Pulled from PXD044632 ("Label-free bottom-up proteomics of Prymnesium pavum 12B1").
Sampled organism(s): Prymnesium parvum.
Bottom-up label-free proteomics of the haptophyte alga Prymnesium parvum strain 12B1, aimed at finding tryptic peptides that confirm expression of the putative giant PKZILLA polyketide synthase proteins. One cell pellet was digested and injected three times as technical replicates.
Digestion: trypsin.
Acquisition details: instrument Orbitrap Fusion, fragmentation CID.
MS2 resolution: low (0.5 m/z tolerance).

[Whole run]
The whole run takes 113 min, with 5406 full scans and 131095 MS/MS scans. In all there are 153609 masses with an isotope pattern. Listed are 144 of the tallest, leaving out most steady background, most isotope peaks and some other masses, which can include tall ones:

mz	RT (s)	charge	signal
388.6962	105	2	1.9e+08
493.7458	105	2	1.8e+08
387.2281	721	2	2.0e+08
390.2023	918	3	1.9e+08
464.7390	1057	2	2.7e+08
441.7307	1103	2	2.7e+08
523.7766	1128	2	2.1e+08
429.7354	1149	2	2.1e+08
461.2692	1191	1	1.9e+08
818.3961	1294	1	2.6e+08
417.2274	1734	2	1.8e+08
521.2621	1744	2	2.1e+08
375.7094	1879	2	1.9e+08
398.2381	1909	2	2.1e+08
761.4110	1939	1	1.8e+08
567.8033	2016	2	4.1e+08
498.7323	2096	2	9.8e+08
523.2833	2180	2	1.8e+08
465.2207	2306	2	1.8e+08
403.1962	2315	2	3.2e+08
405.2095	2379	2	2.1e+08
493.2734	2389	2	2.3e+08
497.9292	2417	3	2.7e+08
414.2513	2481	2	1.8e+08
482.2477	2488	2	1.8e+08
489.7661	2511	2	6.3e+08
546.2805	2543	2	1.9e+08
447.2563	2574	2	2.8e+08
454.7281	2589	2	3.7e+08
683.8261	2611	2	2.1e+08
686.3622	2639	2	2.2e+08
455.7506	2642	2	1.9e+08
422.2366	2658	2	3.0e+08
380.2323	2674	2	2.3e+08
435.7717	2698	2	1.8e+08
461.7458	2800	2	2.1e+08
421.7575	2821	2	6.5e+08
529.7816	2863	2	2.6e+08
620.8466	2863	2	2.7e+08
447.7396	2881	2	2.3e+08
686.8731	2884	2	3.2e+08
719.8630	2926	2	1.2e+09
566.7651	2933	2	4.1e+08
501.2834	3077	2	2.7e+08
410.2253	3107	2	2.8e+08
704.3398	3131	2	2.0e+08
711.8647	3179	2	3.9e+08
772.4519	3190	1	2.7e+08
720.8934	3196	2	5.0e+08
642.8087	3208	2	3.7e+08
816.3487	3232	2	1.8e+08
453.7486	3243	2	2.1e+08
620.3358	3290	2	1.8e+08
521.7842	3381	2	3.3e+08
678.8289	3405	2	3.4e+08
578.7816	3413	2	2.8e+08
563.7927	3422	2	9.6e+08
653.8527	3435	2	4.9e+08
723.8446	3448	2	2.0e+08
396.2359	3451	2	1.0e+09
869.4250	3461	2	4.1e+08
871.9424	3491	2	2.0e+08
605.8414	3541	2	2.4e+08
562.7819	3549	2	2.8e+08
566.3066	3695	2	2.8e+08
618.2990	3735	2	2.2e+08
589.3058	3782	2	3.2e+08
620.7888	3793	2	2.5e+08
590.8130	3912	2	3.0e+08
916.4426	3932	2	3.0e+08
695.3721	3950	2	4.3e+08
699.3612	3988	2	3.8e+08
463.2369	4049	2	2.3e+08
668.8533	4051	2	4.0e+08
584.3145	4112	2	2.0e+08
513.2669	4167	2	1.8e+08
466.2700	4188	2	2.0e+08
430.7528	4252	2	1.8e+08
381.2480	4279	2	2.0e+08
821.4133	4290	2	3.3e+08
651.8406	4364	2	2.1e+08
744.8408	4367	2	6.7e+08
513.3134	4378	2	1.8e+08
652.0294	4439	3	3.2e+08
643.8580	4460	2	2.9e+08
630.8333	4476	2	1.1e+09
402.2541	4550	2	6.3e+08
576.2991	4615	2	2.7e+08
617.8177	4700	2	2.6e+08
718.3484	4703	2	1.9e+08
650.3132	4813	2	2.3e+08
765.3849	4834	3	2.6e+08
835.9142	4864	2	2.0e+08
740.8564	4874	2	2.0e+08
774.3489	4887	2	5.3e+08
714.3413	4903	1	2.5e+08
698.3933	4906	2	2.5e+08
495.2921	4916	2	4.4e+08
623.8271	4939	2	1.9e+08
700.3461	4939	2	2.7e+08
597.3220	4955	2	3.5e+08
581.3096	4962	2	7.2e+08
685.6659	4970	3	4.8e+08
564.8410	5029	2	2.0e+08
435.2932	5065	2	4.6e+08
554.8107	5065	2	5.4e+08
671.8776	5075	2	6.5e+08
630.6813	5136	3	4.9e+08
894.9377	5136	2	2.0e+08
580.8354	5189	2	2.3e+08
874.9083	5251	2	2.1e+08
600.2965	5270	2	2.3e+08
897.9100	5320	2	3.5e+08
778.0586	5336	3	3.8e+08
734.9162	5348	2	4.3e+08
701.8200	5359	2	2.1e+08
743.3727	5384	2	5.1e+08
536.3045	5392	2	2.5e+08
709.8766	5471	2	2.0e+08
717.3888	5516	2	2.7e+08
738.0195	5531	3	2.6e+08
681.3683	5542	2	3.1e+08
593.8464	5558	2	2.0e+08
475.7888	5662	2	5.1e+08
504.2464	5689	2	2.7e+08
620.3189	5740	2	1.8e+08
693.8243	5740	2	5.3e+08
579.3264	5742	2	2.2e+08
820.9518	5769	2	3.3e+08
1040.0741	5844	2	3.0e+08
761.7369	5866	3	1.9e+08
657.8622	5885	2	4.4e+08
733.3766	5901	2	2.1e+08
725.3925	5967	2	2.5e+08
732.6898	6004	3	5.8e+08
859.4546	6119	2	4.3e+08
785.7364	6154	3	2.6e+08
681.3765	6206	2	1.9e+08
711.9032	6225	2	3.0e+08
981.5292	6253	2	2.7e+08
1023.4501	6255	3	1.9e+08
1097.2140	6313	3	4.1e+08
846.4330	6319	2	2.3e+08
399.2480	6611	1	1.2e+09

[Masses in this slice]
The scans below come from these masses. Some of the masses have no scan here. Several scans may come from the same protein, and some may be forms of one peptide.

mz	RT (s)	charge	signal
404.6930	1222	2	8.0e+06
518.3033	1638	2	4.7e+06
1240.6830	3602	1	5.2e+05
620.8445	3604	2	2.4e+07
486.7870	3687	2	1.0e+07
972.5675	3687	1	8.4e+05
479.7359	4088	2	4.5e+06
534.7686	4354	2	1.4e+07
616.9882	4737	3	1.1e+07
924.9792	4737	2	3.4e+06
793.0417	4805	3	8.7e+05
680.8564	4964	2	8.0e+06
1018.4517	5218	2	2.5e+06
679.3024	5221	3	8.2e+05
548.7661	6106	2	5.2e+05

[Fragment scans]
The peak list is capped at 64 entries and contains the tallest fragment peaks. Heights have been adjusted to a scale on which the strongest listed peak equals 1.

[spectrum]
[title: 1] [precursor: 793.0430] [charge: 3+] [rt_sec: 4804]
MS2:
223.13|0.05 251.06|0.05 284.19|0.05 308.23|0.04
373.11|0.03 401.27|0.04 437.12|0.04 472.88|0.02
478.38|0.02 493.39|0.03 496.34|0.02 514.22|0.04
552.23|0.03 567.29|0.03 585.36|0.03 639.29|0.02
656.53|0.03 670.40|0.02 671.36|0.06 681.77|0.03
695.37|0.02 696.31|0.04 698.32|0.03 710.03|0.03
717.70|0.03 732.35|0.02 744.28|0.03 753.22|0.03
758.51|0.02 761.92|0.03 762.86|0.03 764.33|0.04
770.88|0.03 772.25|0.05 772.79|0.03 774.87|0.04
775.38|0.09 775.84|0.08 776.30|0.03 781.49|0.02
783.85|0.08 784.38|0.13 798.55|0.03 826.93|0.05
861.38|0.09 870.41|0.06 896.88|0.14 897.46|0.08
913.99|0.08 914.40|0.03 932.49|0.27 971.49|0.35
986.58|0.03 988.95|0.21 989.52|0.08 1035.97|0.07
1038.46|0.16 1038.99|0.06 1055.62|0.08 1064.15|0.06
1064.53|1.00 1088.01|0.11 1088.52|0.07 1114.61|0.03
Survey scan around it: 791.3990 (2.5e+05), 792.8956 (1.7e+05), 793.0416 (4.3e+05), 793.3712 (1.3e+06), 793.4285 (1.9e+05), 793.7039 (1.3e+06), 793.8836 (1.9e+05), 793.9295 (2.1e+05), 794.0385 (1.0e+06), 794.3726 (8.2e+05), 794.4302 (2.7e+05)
Peak identities: 744.28: y6+ | 681.77: y12++ | 732.35: y13++ +T | 861.38: y15++ +EE | 896.88: y16++ +A | 932.49: y17++ +A | 988.95: y18++ +L | 1038.46: y19++ +V | 1088.01: y20++ +V | 401.27: b4+ | 514.22: b5+ +L | 585.36: b6+ +A | 656.53: b7+ +A | 914.40: b9+ +EE | 284.19: b3-H2O+ | 496.34: b5-H2O+
Best hit: TTVVLAAEETGVGEEFPM(+15.99)SHEK (90%)
From: Aldehyde-alcohol dehydrogenase (AB1Y20_021658, A0AB34JLU9)

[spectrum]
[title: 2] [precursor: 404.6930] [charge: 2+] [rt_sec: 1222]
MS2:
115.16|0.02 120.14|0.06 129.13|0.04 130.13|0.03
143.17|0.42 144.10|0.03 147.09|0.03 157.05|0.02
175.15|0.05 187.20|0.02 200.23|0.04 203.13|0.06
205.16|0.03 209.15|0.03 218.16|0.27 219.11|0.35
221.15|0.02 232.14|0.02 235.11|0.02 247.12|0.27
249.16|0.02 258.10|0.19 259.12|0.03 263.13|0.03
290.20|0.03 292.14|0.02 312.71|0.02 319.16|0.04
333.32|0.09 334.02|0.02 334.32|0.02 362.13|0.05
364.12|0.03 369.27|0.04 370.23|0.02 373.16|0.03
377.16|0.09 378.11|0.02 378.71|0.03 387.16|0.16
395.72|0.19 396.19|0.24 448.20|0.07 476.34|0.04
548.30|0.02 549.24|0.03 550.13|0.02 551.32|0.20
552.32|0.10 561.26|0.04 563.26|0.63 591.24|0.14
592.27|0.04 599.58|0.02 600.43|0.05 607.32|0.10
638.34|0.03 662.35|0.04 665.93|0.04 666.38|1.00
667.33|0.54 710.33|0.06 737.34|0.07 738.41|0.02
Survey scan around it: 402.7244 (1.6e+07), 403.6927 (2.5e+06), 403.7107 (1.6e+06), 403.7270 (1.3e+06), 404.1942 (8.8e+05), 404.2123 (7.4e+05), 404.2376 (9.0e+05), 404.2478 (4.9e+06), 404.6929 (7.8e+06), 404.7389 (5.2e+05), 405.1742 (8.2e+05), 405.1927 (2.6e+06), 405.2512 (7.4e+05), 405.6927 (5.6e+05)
Peak identities: 147.09: y1+ +K | 218.16: y2+ +A | 333.32: y3+ +D | 551.32: y5+ +FA | 666.38: y6+ +D | 737.34: y7+ +A | 143.17: b2+ +AA | 258.10: b3+ +D | 476.34: b5+ +FA | 591.24: b6+ +D | 662.35: b7+ +A | 129.13: y1-H2O+ | 200.23: y2-H2O+ | 387.16: b4-H2O+ | 115.16: a2+ | 377.16: a4+ | 448.20: a5+ | 563.26: a6+ | 395.72: precursor-H2O++ | 120.14: F immonium | 552.32: y5+ isotope | 592.27: b6+ isotope | 667.33: y6+ isotope | 738.41: y7+ isotope
Best hit: AADFADAK (99%)
From: Aldehyde-alcohol dehydrogenase (AB1Y20_021658, A0AB34JLU9)

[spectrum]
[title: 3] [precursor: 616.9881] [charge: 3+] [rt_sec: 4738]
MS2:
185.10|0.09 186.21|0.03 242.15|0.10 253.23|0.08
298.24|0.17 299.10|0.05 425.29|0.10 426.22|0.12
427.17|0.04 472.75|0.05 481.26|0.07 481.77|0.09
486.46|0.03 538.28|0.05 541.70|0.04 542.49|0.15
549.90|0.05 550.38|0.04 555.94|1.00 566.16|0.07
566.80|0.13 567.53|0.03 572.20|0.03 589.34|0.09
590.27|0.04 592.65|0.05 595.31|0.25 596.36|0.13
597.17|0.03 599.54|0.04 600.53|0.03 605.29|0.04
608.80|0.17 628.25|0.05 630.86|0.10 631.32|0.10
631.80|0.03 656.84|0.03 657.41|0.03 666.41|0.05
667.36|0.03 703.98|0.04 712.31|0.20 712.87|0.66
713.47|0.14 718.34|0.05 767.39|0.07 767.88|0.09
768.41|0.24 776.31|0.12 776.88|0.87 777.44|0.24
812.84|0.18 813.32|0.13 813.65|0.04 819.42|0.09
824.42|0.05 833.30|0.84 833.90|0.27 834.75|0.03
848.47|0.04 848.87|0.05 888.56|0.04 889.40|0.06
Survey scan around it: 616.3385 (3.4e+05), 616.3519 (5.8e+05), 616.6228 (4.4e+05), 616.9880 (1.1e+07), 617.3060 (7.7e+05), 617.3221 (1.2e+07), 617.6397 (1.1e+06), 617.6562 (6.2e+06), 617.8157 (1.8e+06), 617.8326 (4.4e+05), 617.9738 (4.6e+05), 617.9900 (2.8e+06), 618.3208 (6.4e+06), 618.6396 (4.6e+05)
Peak identities: 425.29: y3+ +YSR | 538.28: y4+ +I | 595.31: y5+ +G | 666.41: y6+ +A | 767.39: y7+ +T | 481.26: y9++ +GH | 631.32: y12++ +EGI | 712.31: y13++ +Y | 776.88: y14++ +Q | 833.30: y15++ +I | 555.94: y15+++ | 889.40: y16++ +L | 185.10: b2+ +AL | 298.24: b3+ +I | 426.22: b4+ +Q | 589.34: b5+ +Y | 718.34: b6+ +E | 888.56: b8+ +GI | 427.17: b4+ isotope | 590.27: b5+ isotope | 667.36: y6+ isotope
Best hit: ALIQYEGIGHTAGIYSR (99%)
From: Aldehyde-alcohol dehydrogenase (AB1Y20_021658, A0AB34JLU9)

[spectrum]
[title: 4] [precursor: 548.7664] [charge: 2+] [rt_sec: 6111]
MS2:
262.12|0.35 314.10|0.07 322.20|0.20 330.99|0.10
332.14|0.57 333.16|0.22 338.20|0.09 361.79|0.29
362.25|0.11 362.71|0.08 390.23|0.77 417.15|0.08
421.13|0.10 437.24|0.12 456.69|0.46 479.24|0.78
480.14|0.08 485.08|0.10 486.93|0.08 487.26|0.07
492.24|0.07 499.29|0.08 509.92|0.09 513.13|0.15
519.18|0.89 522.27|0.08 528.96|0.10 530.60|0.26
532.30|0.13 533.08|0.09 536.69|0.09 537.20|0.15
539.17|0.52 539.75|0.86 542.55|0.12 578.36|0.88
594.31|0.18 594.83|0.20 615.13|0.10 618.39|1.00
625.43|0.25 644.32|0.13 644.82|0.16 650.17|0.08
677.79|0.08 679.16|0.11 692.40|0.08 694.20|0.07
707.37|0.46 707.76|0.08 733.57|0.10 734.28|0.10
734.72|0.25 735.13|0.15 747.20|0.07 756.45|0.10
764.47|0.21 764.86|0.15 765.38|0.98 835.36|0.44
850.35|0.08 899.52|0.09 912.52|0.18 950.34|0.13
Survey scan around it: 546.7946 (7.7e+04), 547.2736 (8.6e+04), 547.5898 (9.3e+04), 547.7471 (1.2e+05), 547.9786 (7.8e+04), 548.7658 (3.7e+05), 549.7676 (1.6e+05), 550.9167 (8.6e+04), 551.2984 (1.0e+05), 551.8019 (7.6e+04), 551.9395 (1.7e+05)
Peak identities: 262.12: y2+ +DK | 333.16: y3+ +A | 390.23: y4+ +G | 519.18: y5+ +E | 618.39: y6+ +V | 765.38: y7+ +F | 912.52: y8+ +F | 456.69: y8++ | 332.14: b3+ +(+27.99)-GVF | 479.24: b4+ +F | 578.36: b5+ +V | 707.37: b6+ +E | 764.47: b7+ +G | 835.36: b8+ +A | 314.10: b3-H2O+ | 539.75: precursor-H2O++ | 480.14: b4+ isotope
Best hit: (+27.99)-GVFFVEGADK (90%)
From: Aldehyde-alcohol dehydrogenase (AB1Y20_021658, A0AB34JLU9)

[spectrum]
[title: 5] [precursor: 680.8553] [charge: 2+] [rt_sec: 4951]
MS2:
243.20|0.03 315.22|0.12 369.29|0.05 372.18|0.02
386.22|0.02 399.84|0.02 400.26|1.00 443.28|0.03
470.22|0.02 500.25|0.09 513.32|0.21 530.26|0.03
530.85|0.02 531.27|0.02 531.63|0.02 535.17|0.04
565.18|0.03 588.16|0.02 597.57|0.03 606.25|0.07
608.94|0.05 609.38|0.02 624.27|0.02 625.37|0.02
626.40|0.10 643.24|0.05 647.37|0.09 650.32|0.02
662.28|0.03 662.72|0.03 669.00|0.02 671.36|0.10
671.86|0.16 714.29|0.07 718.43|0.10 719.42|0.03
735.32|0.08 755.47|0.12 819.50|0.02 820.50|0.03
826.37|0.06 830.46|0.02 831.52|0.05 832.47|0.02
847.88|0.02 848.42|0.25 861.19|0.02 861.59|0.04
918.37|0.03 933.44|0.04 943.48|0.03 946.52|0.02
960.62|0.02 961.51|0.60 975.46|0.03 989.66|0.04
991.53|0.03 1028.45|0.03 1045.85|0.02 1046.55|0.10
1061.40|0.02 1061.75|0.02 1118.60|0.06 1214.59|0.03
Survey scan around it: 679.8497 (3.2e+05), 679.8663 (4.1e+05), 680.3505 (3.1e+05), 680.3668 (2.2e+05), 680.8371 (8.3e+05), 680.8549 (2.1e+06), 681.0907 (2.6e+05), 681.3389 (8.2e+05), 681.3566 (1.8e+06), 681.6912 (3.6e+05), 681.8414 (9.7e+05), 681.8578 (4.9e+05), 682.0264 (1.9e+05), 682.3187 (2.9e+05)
Peak identities: 400.26: y4+ | 513.32: y5+ +I | 626.40: y6+ +L | 755.47: y7+ +E | 989.66: y9+ +YA | 1118.60: y10+ +E | 243.20: b2+ +IE | 372.18: b3+ +E | 535.17: b4+ +Y | 606.25: b5+ +A | 735.32: b6+ +E | 848.42: b7+ +L | 961.51: b8+ +I | 609.38: y6-NH3+ | 830.46: b7-H2O+ | 943.48: b8-H2O+ | 671.86: precursor-H2O++
Best hit: IEEYAELIPAGR (99%)
From: Aldehyde-alcohol dehydrogenase (AB1Y20_021658, A0AB34JLU9)

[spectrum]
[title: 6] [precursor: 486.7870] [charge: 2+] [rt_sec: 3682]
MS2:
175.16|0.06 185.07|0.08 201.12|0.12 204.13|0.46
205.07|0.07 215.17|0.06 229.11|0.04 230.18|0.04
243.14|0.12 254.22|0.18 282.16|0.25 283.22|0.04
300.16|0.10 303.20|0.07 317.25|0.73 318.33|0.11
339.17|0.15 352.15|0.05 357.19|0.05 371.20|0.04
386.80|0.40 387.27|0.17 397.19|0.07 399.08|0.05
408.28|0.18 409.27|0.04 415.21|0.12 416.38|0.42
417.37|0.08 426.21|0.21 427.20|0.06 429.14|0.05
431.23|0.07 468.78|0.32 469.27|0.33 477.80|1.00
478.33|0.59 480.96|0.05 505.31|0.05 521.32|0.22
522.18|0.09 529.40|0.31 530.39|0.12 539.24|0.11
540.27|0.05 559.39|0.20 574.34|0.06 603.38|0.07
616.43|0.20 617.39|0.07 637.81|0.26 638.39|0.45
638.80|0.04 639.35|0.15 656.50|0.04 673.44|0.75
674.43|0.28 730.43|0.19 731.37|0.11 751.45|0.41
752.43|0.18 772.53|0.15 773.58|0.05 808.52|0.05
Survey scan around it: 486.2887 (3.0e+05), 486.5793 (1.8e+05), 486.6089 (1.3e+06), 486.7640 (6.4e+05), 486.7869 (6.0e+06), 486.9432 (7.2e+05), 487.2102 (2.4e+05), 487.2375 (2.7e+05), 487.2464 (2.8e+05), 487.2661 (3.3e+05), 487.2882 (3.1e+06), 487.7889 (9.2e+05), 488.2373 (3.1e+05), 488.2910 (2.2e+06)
Peak identities: 204.13: y2+ +GK | 317.25: y3+ +L | 416.38: y4+ +V | 529.40: y5+ +I | 616.43: y6+ +S | 673.44: y7+ +G | 772.53: y8+ +V | 386.80: y8++ | 201.12: b2+ +EA | 300.16: b3+ +V | 357.19: b4+ +G | 282.16: b3-H2O+ | 339.17: b4-H2O+ | 426.21: b5-H2O+ | 539.24: b6-H2O+ | 638.39: b7-H2O+ | 751.45: b8-H2O+ | 808.52: b9-H2O+ | 477.80: precursor-H2O++ | 417.37: y4+ isotope | 427.20: b5-H2O+ isotope | 530.39: y5+ isotope | 540.27: b6-H2O+ isotope | 617.39: y6+ isotope | 674.43: y7+ isotope | 752.43: b8-H2O+ isotope | 773.58: y8+ isotope
Best hit: EAVGSIVLGK (99%)
From: Aldehyde-alcohol dehydrogenase (AB1Y20_021658, A0AB34JLU9)

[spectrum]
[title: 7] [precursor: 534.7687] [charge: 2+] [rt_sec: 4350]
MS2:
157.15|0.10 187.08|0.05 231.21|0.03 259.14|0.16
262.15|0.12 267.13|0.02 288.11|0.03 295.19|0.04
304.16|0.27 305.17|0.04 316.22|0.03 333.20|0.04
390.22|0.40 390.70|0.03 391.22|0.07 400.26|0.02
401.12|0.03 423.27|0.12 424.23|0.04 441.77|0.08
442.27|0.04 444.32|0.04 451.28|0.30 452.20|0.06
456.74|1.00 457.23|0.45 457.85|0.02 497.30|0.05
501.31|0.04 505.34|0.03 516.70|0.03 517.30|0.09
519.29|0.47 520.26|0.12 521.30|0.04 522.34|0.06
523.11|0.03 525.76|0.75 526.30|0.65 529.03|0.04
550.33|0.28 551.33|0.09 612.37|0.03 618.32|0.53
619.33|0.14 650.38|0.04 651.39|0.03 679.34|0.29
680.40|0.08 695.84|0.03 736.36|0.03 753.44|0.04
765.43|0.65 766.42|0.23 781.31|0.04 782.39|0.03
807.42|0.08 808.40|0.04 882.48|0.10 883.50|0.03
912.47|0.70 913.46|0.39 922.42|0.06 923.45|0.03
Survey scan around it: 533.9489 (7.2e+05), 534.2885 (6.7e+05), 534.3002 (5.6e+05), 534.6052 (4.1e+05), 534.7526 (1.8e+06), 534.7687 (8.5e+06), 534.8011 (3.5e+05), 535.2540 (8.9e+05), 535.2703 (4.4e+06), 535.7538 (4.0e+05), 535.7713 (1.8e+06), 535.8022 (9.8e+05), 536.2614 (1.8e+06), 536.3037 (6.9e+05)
Compared with scan 4, the neutral mass is about 28.00 Da lighter. Shared peaks include scan 4's y2+, y3+, y4+, y5+, y6+, y7+, y8+ and y8++. Shifted by that mass: scan 4's b3+ to 304.16, b4+ to 451.28, b5+ to 550.33, b6+ to 679.34, b7+ to 736.36.
Peak identities: 262.15: y2+ +DK | 333.20: y3+ +A | 390.22: y4+ +G | 519.29: y5+ +E | 618.32: y6+ +V | 765.43: y7+ +F | 912.47: y8+ +F | 456.74: y8++ | 157.15: b2+ +GV | 304.16: b3+ +F | 451.28: b4+ +F | 550.33: b5+ +V | 679.34: b6+ +E | 736.36: b7+ +G | 807.42: b8+ +A | 922.42: b9+ +D | 316.22: y3-NH3+ | 501.31: y5-H2O+ | 423.27: a4+ | 522.34: a5+ | 525.76: precursor-H2O++ | 452.20: b4+ isotope | 520.26: y5+ isotope | 551.33: b5+ isotope | 619.33: y6+ isotope | 680.40: b6+ isotope | 766.42: y7+ isotope | 808.40: b8+ isotope | 913.46: y8+ isotope | 923.45: b9+ isotope
Best hit: GVFFVEGADK (99%)
From: Aldehyde-alcohol dehydrogenase (AB1Y20_021658, A0AB34JLU9)

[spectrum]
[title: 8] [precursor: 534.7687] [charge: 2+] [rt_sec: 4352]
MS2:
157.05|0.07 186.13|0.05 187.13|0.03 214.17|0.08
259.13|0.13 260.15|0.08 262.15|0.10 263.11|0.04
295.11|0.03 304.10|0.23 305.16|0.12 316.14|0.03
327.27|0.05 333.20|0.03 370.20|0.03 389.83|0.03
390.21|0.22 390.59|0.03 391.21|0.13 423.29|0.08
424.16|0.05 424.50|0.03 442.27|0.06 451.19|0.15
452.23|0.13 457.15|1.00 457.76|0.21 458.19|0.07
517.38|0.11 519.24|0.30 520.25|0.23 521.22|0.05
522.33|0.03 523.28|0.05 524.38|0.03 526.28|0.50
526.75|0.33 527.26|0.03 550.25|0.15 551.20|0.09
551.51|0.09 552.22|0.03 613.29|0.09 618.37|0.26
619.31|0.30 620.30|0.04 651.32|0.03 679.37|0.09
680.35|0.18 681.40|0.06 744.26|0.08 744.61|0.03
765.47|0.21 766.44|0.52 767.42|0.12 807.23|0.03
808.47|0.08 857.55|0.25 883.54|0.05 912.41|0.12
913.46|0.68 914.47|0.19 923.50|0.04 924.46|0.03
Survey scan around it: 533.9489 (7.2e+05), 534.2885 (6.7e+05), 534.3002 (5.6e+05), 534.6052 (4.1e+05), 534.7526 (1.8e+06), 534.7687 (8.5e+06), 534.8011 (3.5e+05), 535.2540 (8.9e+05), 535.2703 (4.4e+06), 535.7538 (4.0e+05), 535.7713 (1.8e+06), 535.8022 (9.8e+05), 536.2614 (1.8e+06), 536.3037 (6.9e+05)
Same precursor as scan 7 and at about the same time. Shared peaks include scan 7's y2+, y3+, y4+, y5+, y6+, y7+, y8+ and y8++.
Peak identities: 262.15: y2+ +DK | 333.20: y3+ +A | 390.21: y4+ +G | 519.24: y5+ +E | 618.37: y6+ +V | 765.47: y7+ +F | 912.41: y8+ +F | 457.15: y8++ | 157.05: b2+ +GV | 304.10: b3+ +F | 451.19: b4+ +F | 550.25: b5+ +V | 679.37: b6+ +E | 316.14: y3-NH3+ | 423.29: a4+ | 651.32: a6+ | 526.75: precursor-NH3++
Best hit: GVFFVEGADK (99%)
From: Aldehyde-alcohol dehydrogenase (AB1Y20_021658, A0AB34JLU9)

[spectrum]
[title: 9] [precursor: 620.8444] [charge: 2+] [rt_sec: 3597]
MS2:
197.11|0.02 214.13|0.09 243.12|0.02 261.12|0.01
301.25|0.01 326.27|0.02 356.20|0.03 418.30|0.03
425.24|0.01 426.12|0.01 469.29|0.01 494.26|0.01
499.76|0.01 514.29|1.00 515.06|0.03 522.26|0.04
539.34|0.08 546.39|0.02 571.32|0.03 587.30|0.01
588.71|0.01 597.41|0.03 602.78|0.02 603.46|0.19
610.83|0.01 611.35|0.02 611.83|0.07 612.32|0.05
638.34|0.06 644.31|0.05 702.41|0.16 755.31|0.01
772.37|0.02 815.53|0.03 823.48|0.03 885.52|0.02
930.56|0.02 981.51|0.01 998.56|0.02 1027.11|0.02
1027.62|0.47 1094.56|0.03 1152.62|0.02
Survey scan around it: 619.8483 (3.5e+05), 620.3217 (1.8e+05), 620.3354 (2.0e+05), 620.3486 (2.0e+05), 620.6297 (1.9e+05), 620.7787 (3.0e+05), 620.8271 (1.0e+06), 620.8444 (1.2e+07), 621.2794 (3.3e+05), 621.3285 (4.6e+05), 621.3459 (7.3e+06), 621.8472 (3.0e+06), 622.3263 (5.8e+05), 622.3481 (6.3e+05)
Peak identities: 418.30: y4+ | 546.39: y5+ +Q | 603.46: y6+ +G | 702.41: y7+ +V | 815.53: y8+ +I | 1027.62: y10+ +PD | 514.29: y10++ | 571.32: y11++ +N | 214.13: b2+ +VN | 539.34: b5+ +PDI | 638.34: b6+ +V | 823.48: b8+ +GQ | 981.51: b10+ +SA | 1094.56: b11+ +L | 197.11: b2-NH3+ | 522.26: b5-NH3+ | 611.83: precursor-H2O++
Best hit: VNPDIVGQSALK (99%)
From: Aldehyde-alcohol dehydrogenase (AB1Y20_021658, A0AB34JLU9)

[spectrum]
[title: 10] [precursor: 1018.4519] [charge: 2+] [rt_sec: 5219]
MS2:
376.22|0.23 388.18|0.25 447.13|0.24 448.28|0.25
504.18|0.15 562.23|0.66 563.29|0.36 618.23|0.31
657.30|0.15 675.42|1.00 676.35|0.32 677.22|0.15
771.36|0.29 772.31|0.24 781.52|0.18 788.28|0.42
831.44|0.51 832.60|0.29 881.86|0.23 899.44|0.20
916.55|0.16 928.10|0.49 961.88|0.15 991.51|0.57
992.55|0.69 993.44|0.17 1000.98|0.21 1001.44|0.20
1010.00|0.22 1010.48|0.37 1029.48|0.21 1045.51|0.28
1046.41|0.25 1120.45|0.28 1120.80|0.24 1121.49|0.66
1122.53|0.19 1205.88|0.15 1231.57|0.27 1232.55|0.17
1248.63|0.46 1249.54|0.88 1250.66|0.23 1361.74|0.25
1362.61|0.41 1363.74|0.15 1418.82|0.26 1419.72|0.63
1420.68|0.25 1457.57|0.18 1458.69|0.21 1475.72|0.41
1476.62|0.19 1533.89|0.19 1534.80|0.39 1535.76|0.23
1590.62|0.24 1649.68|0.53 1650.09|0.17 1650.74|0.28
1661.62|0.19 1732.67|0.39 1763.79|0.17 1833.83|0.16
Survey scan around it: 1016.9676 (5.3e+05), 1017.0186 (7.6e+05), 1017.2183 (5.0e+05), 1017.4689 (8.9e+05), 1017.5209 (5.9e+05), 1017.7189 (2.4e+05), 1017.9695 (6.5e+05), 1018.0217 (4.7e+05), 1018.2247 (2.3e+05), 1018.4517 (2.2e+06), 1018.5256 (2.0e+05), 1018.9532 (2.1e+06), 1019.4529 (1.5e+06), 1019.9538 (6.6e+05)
Peak identities: 376.22: y4+ | 447.13: y5+ +A | 562.23: y6+ +D | 675.42: y7+ +I | 831.44: y9+ +GV | 991.51: y10+ +C(+57.02) | 1120.45: y11+ +E | 1248.63: y12+ +Q | 1361.74: y13+ +L | 1418.82: y14+ +G | 1533.89: y15+ +D | 388.18: b3+ +NC(+57.02)L | 618.23: b5+ +DD | 788.28: b7+ +GL | 916.55: b8+ +Q | 1045.51: b9+ +E | 1231.57: y12-NH3+ | 771.36: b7-NH3+ | 899.44: b8-NH3+ | 1457.57: b13-NH3+ | 657.30: b6-H2O+ or y7-H2O+ | 676.35: y7+ isotope | 832.60: y9+ isotope | 1232.55: y12-NH3+ isotope
Best hit: NC(+57.02)LDDGLQEC(+57.02)GVIDAATGK (99%)
From: Aldehyde-alcohol dehydrogenase (AB1Y20_021658, A0AB34JLU9)

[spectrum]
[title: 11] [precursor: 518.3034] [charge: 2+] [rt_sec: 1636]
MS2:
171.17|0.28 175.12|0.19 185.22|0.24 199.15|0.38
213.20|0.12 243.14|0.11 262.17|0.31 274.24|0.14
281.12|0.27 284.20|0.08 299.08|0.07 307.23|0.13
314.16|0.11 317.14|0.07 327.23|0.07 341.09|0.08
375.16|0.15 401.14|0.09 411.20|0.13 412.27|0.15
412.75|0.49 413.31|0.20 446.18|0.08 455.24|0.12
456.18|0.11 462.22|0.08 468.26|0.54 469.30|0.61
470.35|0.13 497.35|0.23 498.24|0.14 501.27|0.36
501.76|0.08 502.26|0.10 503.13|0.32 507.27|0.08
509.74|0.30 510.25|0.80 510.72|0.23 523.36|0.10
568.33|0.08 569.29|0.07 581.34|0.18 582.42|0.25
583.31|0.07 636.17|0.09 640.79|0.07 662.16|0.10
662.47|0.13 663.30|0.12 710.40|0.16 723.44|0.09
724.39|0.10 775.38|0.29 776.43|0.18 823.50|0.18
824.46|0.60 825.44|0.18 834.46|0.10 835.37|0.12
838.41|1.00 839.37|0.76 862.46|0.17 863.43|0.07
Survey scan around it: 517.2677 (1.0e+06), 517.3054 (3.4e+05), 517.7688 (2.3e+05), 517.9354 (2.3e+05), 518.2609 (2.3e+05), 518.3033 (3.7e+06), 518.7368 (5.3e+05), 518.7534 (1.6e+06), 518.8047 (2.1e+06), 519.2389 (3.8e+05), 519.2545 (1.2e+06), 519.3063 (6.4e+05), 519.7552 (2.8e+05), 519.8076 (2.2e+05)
Peak identities: 175.12: y1+ +R | 274.24: y2+ +V | 411.20: y3+ +H | 468.26: y4+ +G | 581.34: y5+ +L | 823.50: y7+ +NQ | 412.27: y7++ | 213.20: b2+ +VI | 327.23: b3+ +N | 455.24: b4+ +Q | 568.33: b5+ +L | 185.22: a2+ | 299.08: a3+ | 510.25: precursor-NH3++
Best hit: VINQLGHVR (90%)
From: Aldehyde-alcohol dehydrogenase (AB1Y20_021658, A0AB34JLU9)

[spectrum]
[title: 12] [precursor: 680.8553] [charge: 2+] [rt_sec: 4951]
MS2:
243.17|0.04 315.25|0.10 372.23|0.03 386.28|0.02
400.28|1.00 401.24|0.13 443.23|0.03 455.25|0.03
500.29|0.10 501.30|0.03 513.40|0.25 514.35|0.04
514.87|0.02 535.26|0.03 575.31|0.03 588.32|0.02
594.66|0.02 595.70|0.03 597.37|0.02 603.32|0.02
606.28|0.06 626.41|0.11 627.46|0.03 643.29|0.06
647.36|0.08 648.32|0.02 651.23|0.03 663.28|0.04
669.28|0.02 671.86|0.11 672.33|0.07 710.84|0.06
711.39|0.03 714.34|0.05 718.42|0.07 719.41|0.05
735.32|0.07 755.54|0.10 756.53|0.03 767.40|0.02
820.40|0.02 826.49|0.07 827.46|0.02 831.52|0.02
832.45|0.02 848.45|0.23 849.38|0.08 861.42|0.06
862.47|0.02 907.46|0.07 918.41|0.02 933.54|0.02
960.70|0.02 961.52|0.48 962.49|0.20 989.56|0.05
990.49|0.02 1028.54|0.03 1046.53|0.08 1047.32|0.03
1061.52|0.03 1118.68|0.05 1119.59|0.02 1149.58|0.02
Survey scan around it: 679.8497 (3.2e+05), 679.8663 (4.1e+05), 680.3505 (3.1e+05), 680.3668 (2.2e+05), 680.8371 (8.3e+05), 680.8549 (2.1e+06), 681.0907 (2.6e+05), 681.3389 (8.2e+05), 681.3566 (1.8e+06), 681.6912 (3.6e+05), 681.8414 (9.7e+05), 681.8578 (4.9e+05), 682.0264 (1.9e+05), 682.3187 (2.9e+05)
The same precursor as scan 5 and at about the same time. Recurring here: scan 5's b7+, b8+, y4+, y5+, y6+, y7+, y9+ and y10+.
Peak identities: 400.28: y4+ | 513.40: y5+ +I | 626.41: y6+ +L | 755.54: y7+ +E | 826.49: y8+ +A | 989.56: y9+ +Y | 1118.68: y10+ +E | 243.17: b2+ +IE | 372.23: b3+ +E | 535.26: b4+ +Y | 606.28: b5+ +A | 735.32: b6+ +E | 848.45: b7+ +L | 961.52: b8+ +I | 588.32: b5-H2O+ | 820.40: a7+ | 933.54: a8+ | 671.86: precursor-H2O++ | 401.24: y4+ isotope | 514.35: y5+ isotope | 627.46: y6+ isotope | 756.53: y7+ isotope | 827.46: y8+ isotope | 849.38: b7+ isotope | 962.49: b8+ isotope | 990.49: y9+ isotope | 1119.59: y10+ isotope
Best hit: IEEYAELIPAGR (99%)
From: Aldehyde-alcohol dehydrogenase (AB1Y20_021658, A0AB34JLU9)

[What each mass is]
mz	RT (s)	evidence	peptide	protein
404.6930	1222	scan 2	AADFADAK	Aldehyde-alcohol dehydrogenase (A0AB34JLU9)
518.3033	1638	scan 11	VINQLGHVR	Aldehyde-alcohol dehydrogenase (A0AB34JLU9)
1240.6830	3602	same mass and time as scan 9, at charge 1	VNPDIVGQSALK	Aldehyde-alcohol dehydrogenase (A0AB34JLU9)
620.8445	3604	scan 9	VNPDIVGQSALK	Aldehyde-alcohol dehydrogenase (A0AB34JLU9)
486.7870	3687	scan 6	EAVGSIVLGK	Aldehyde-alcohol dehydrogenase (A0AB34JLU9)
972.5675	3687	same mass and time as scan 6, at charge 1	EAVGSIVLGK	Aldehyde-alcohol dehydrogenase (A0AB34JLU9)
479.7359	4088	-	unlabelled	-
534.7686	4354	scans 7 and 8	GVFFVEGADK	Aldehyde-alcohol dehydrogenase (A0AB34JLU9)
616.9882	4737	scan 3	ALIQYEGIGHTAGIYSR	Aldehyde-alcohol dehydrogenase (A0AB34JLU9)
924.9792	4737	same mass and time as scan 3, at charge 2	ALIQYEGIGHTAGIYSR	Aldehyde-alcohol dehydrogenase (A0AB34JLU9)
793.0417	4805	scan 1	TTVVLAAEETGVGEEFPM(+15.99)SHEK	Aldehyde-alcohol dehydrogenase (A0AB34JLU9)
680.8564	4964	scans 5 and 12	IEEYAELIPAGR	Aldehyde-alcohol dehydrogenase (A0AB34JLU9)
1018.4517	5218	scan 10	NC(+57.02)LDDGLQEC(+57.02)GVIDAATGK	Aldehyde-alcohol dehydrogenase (A0AB34JLU9)
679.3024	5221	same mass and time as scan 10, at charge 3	NC(+57.02)LDDGLQEC(+57.02)GVIDAATGK	Aldehyde-alcohol dehydrogenase (A0AB34JLU9)
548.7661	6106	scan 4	(+27.99)-GVFFVEGADK	Aldehyde-alcohol dehydrogenase (A0AB34JLU9)

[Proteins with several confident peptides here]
- Scans 1, 2, 3, 4, 5, 6, 7, 8, 9, 10, 11 and 12: 9 peptides of Aldehyde-alcohol dehydrogenase (AB1Y20_021658, A0AB34JLU9). These scans cover residues 230-239, 271-280, 293-304, 316-337, 347-354, 359-375, 380-391, 463-481 and 493-501 of its 874 residues.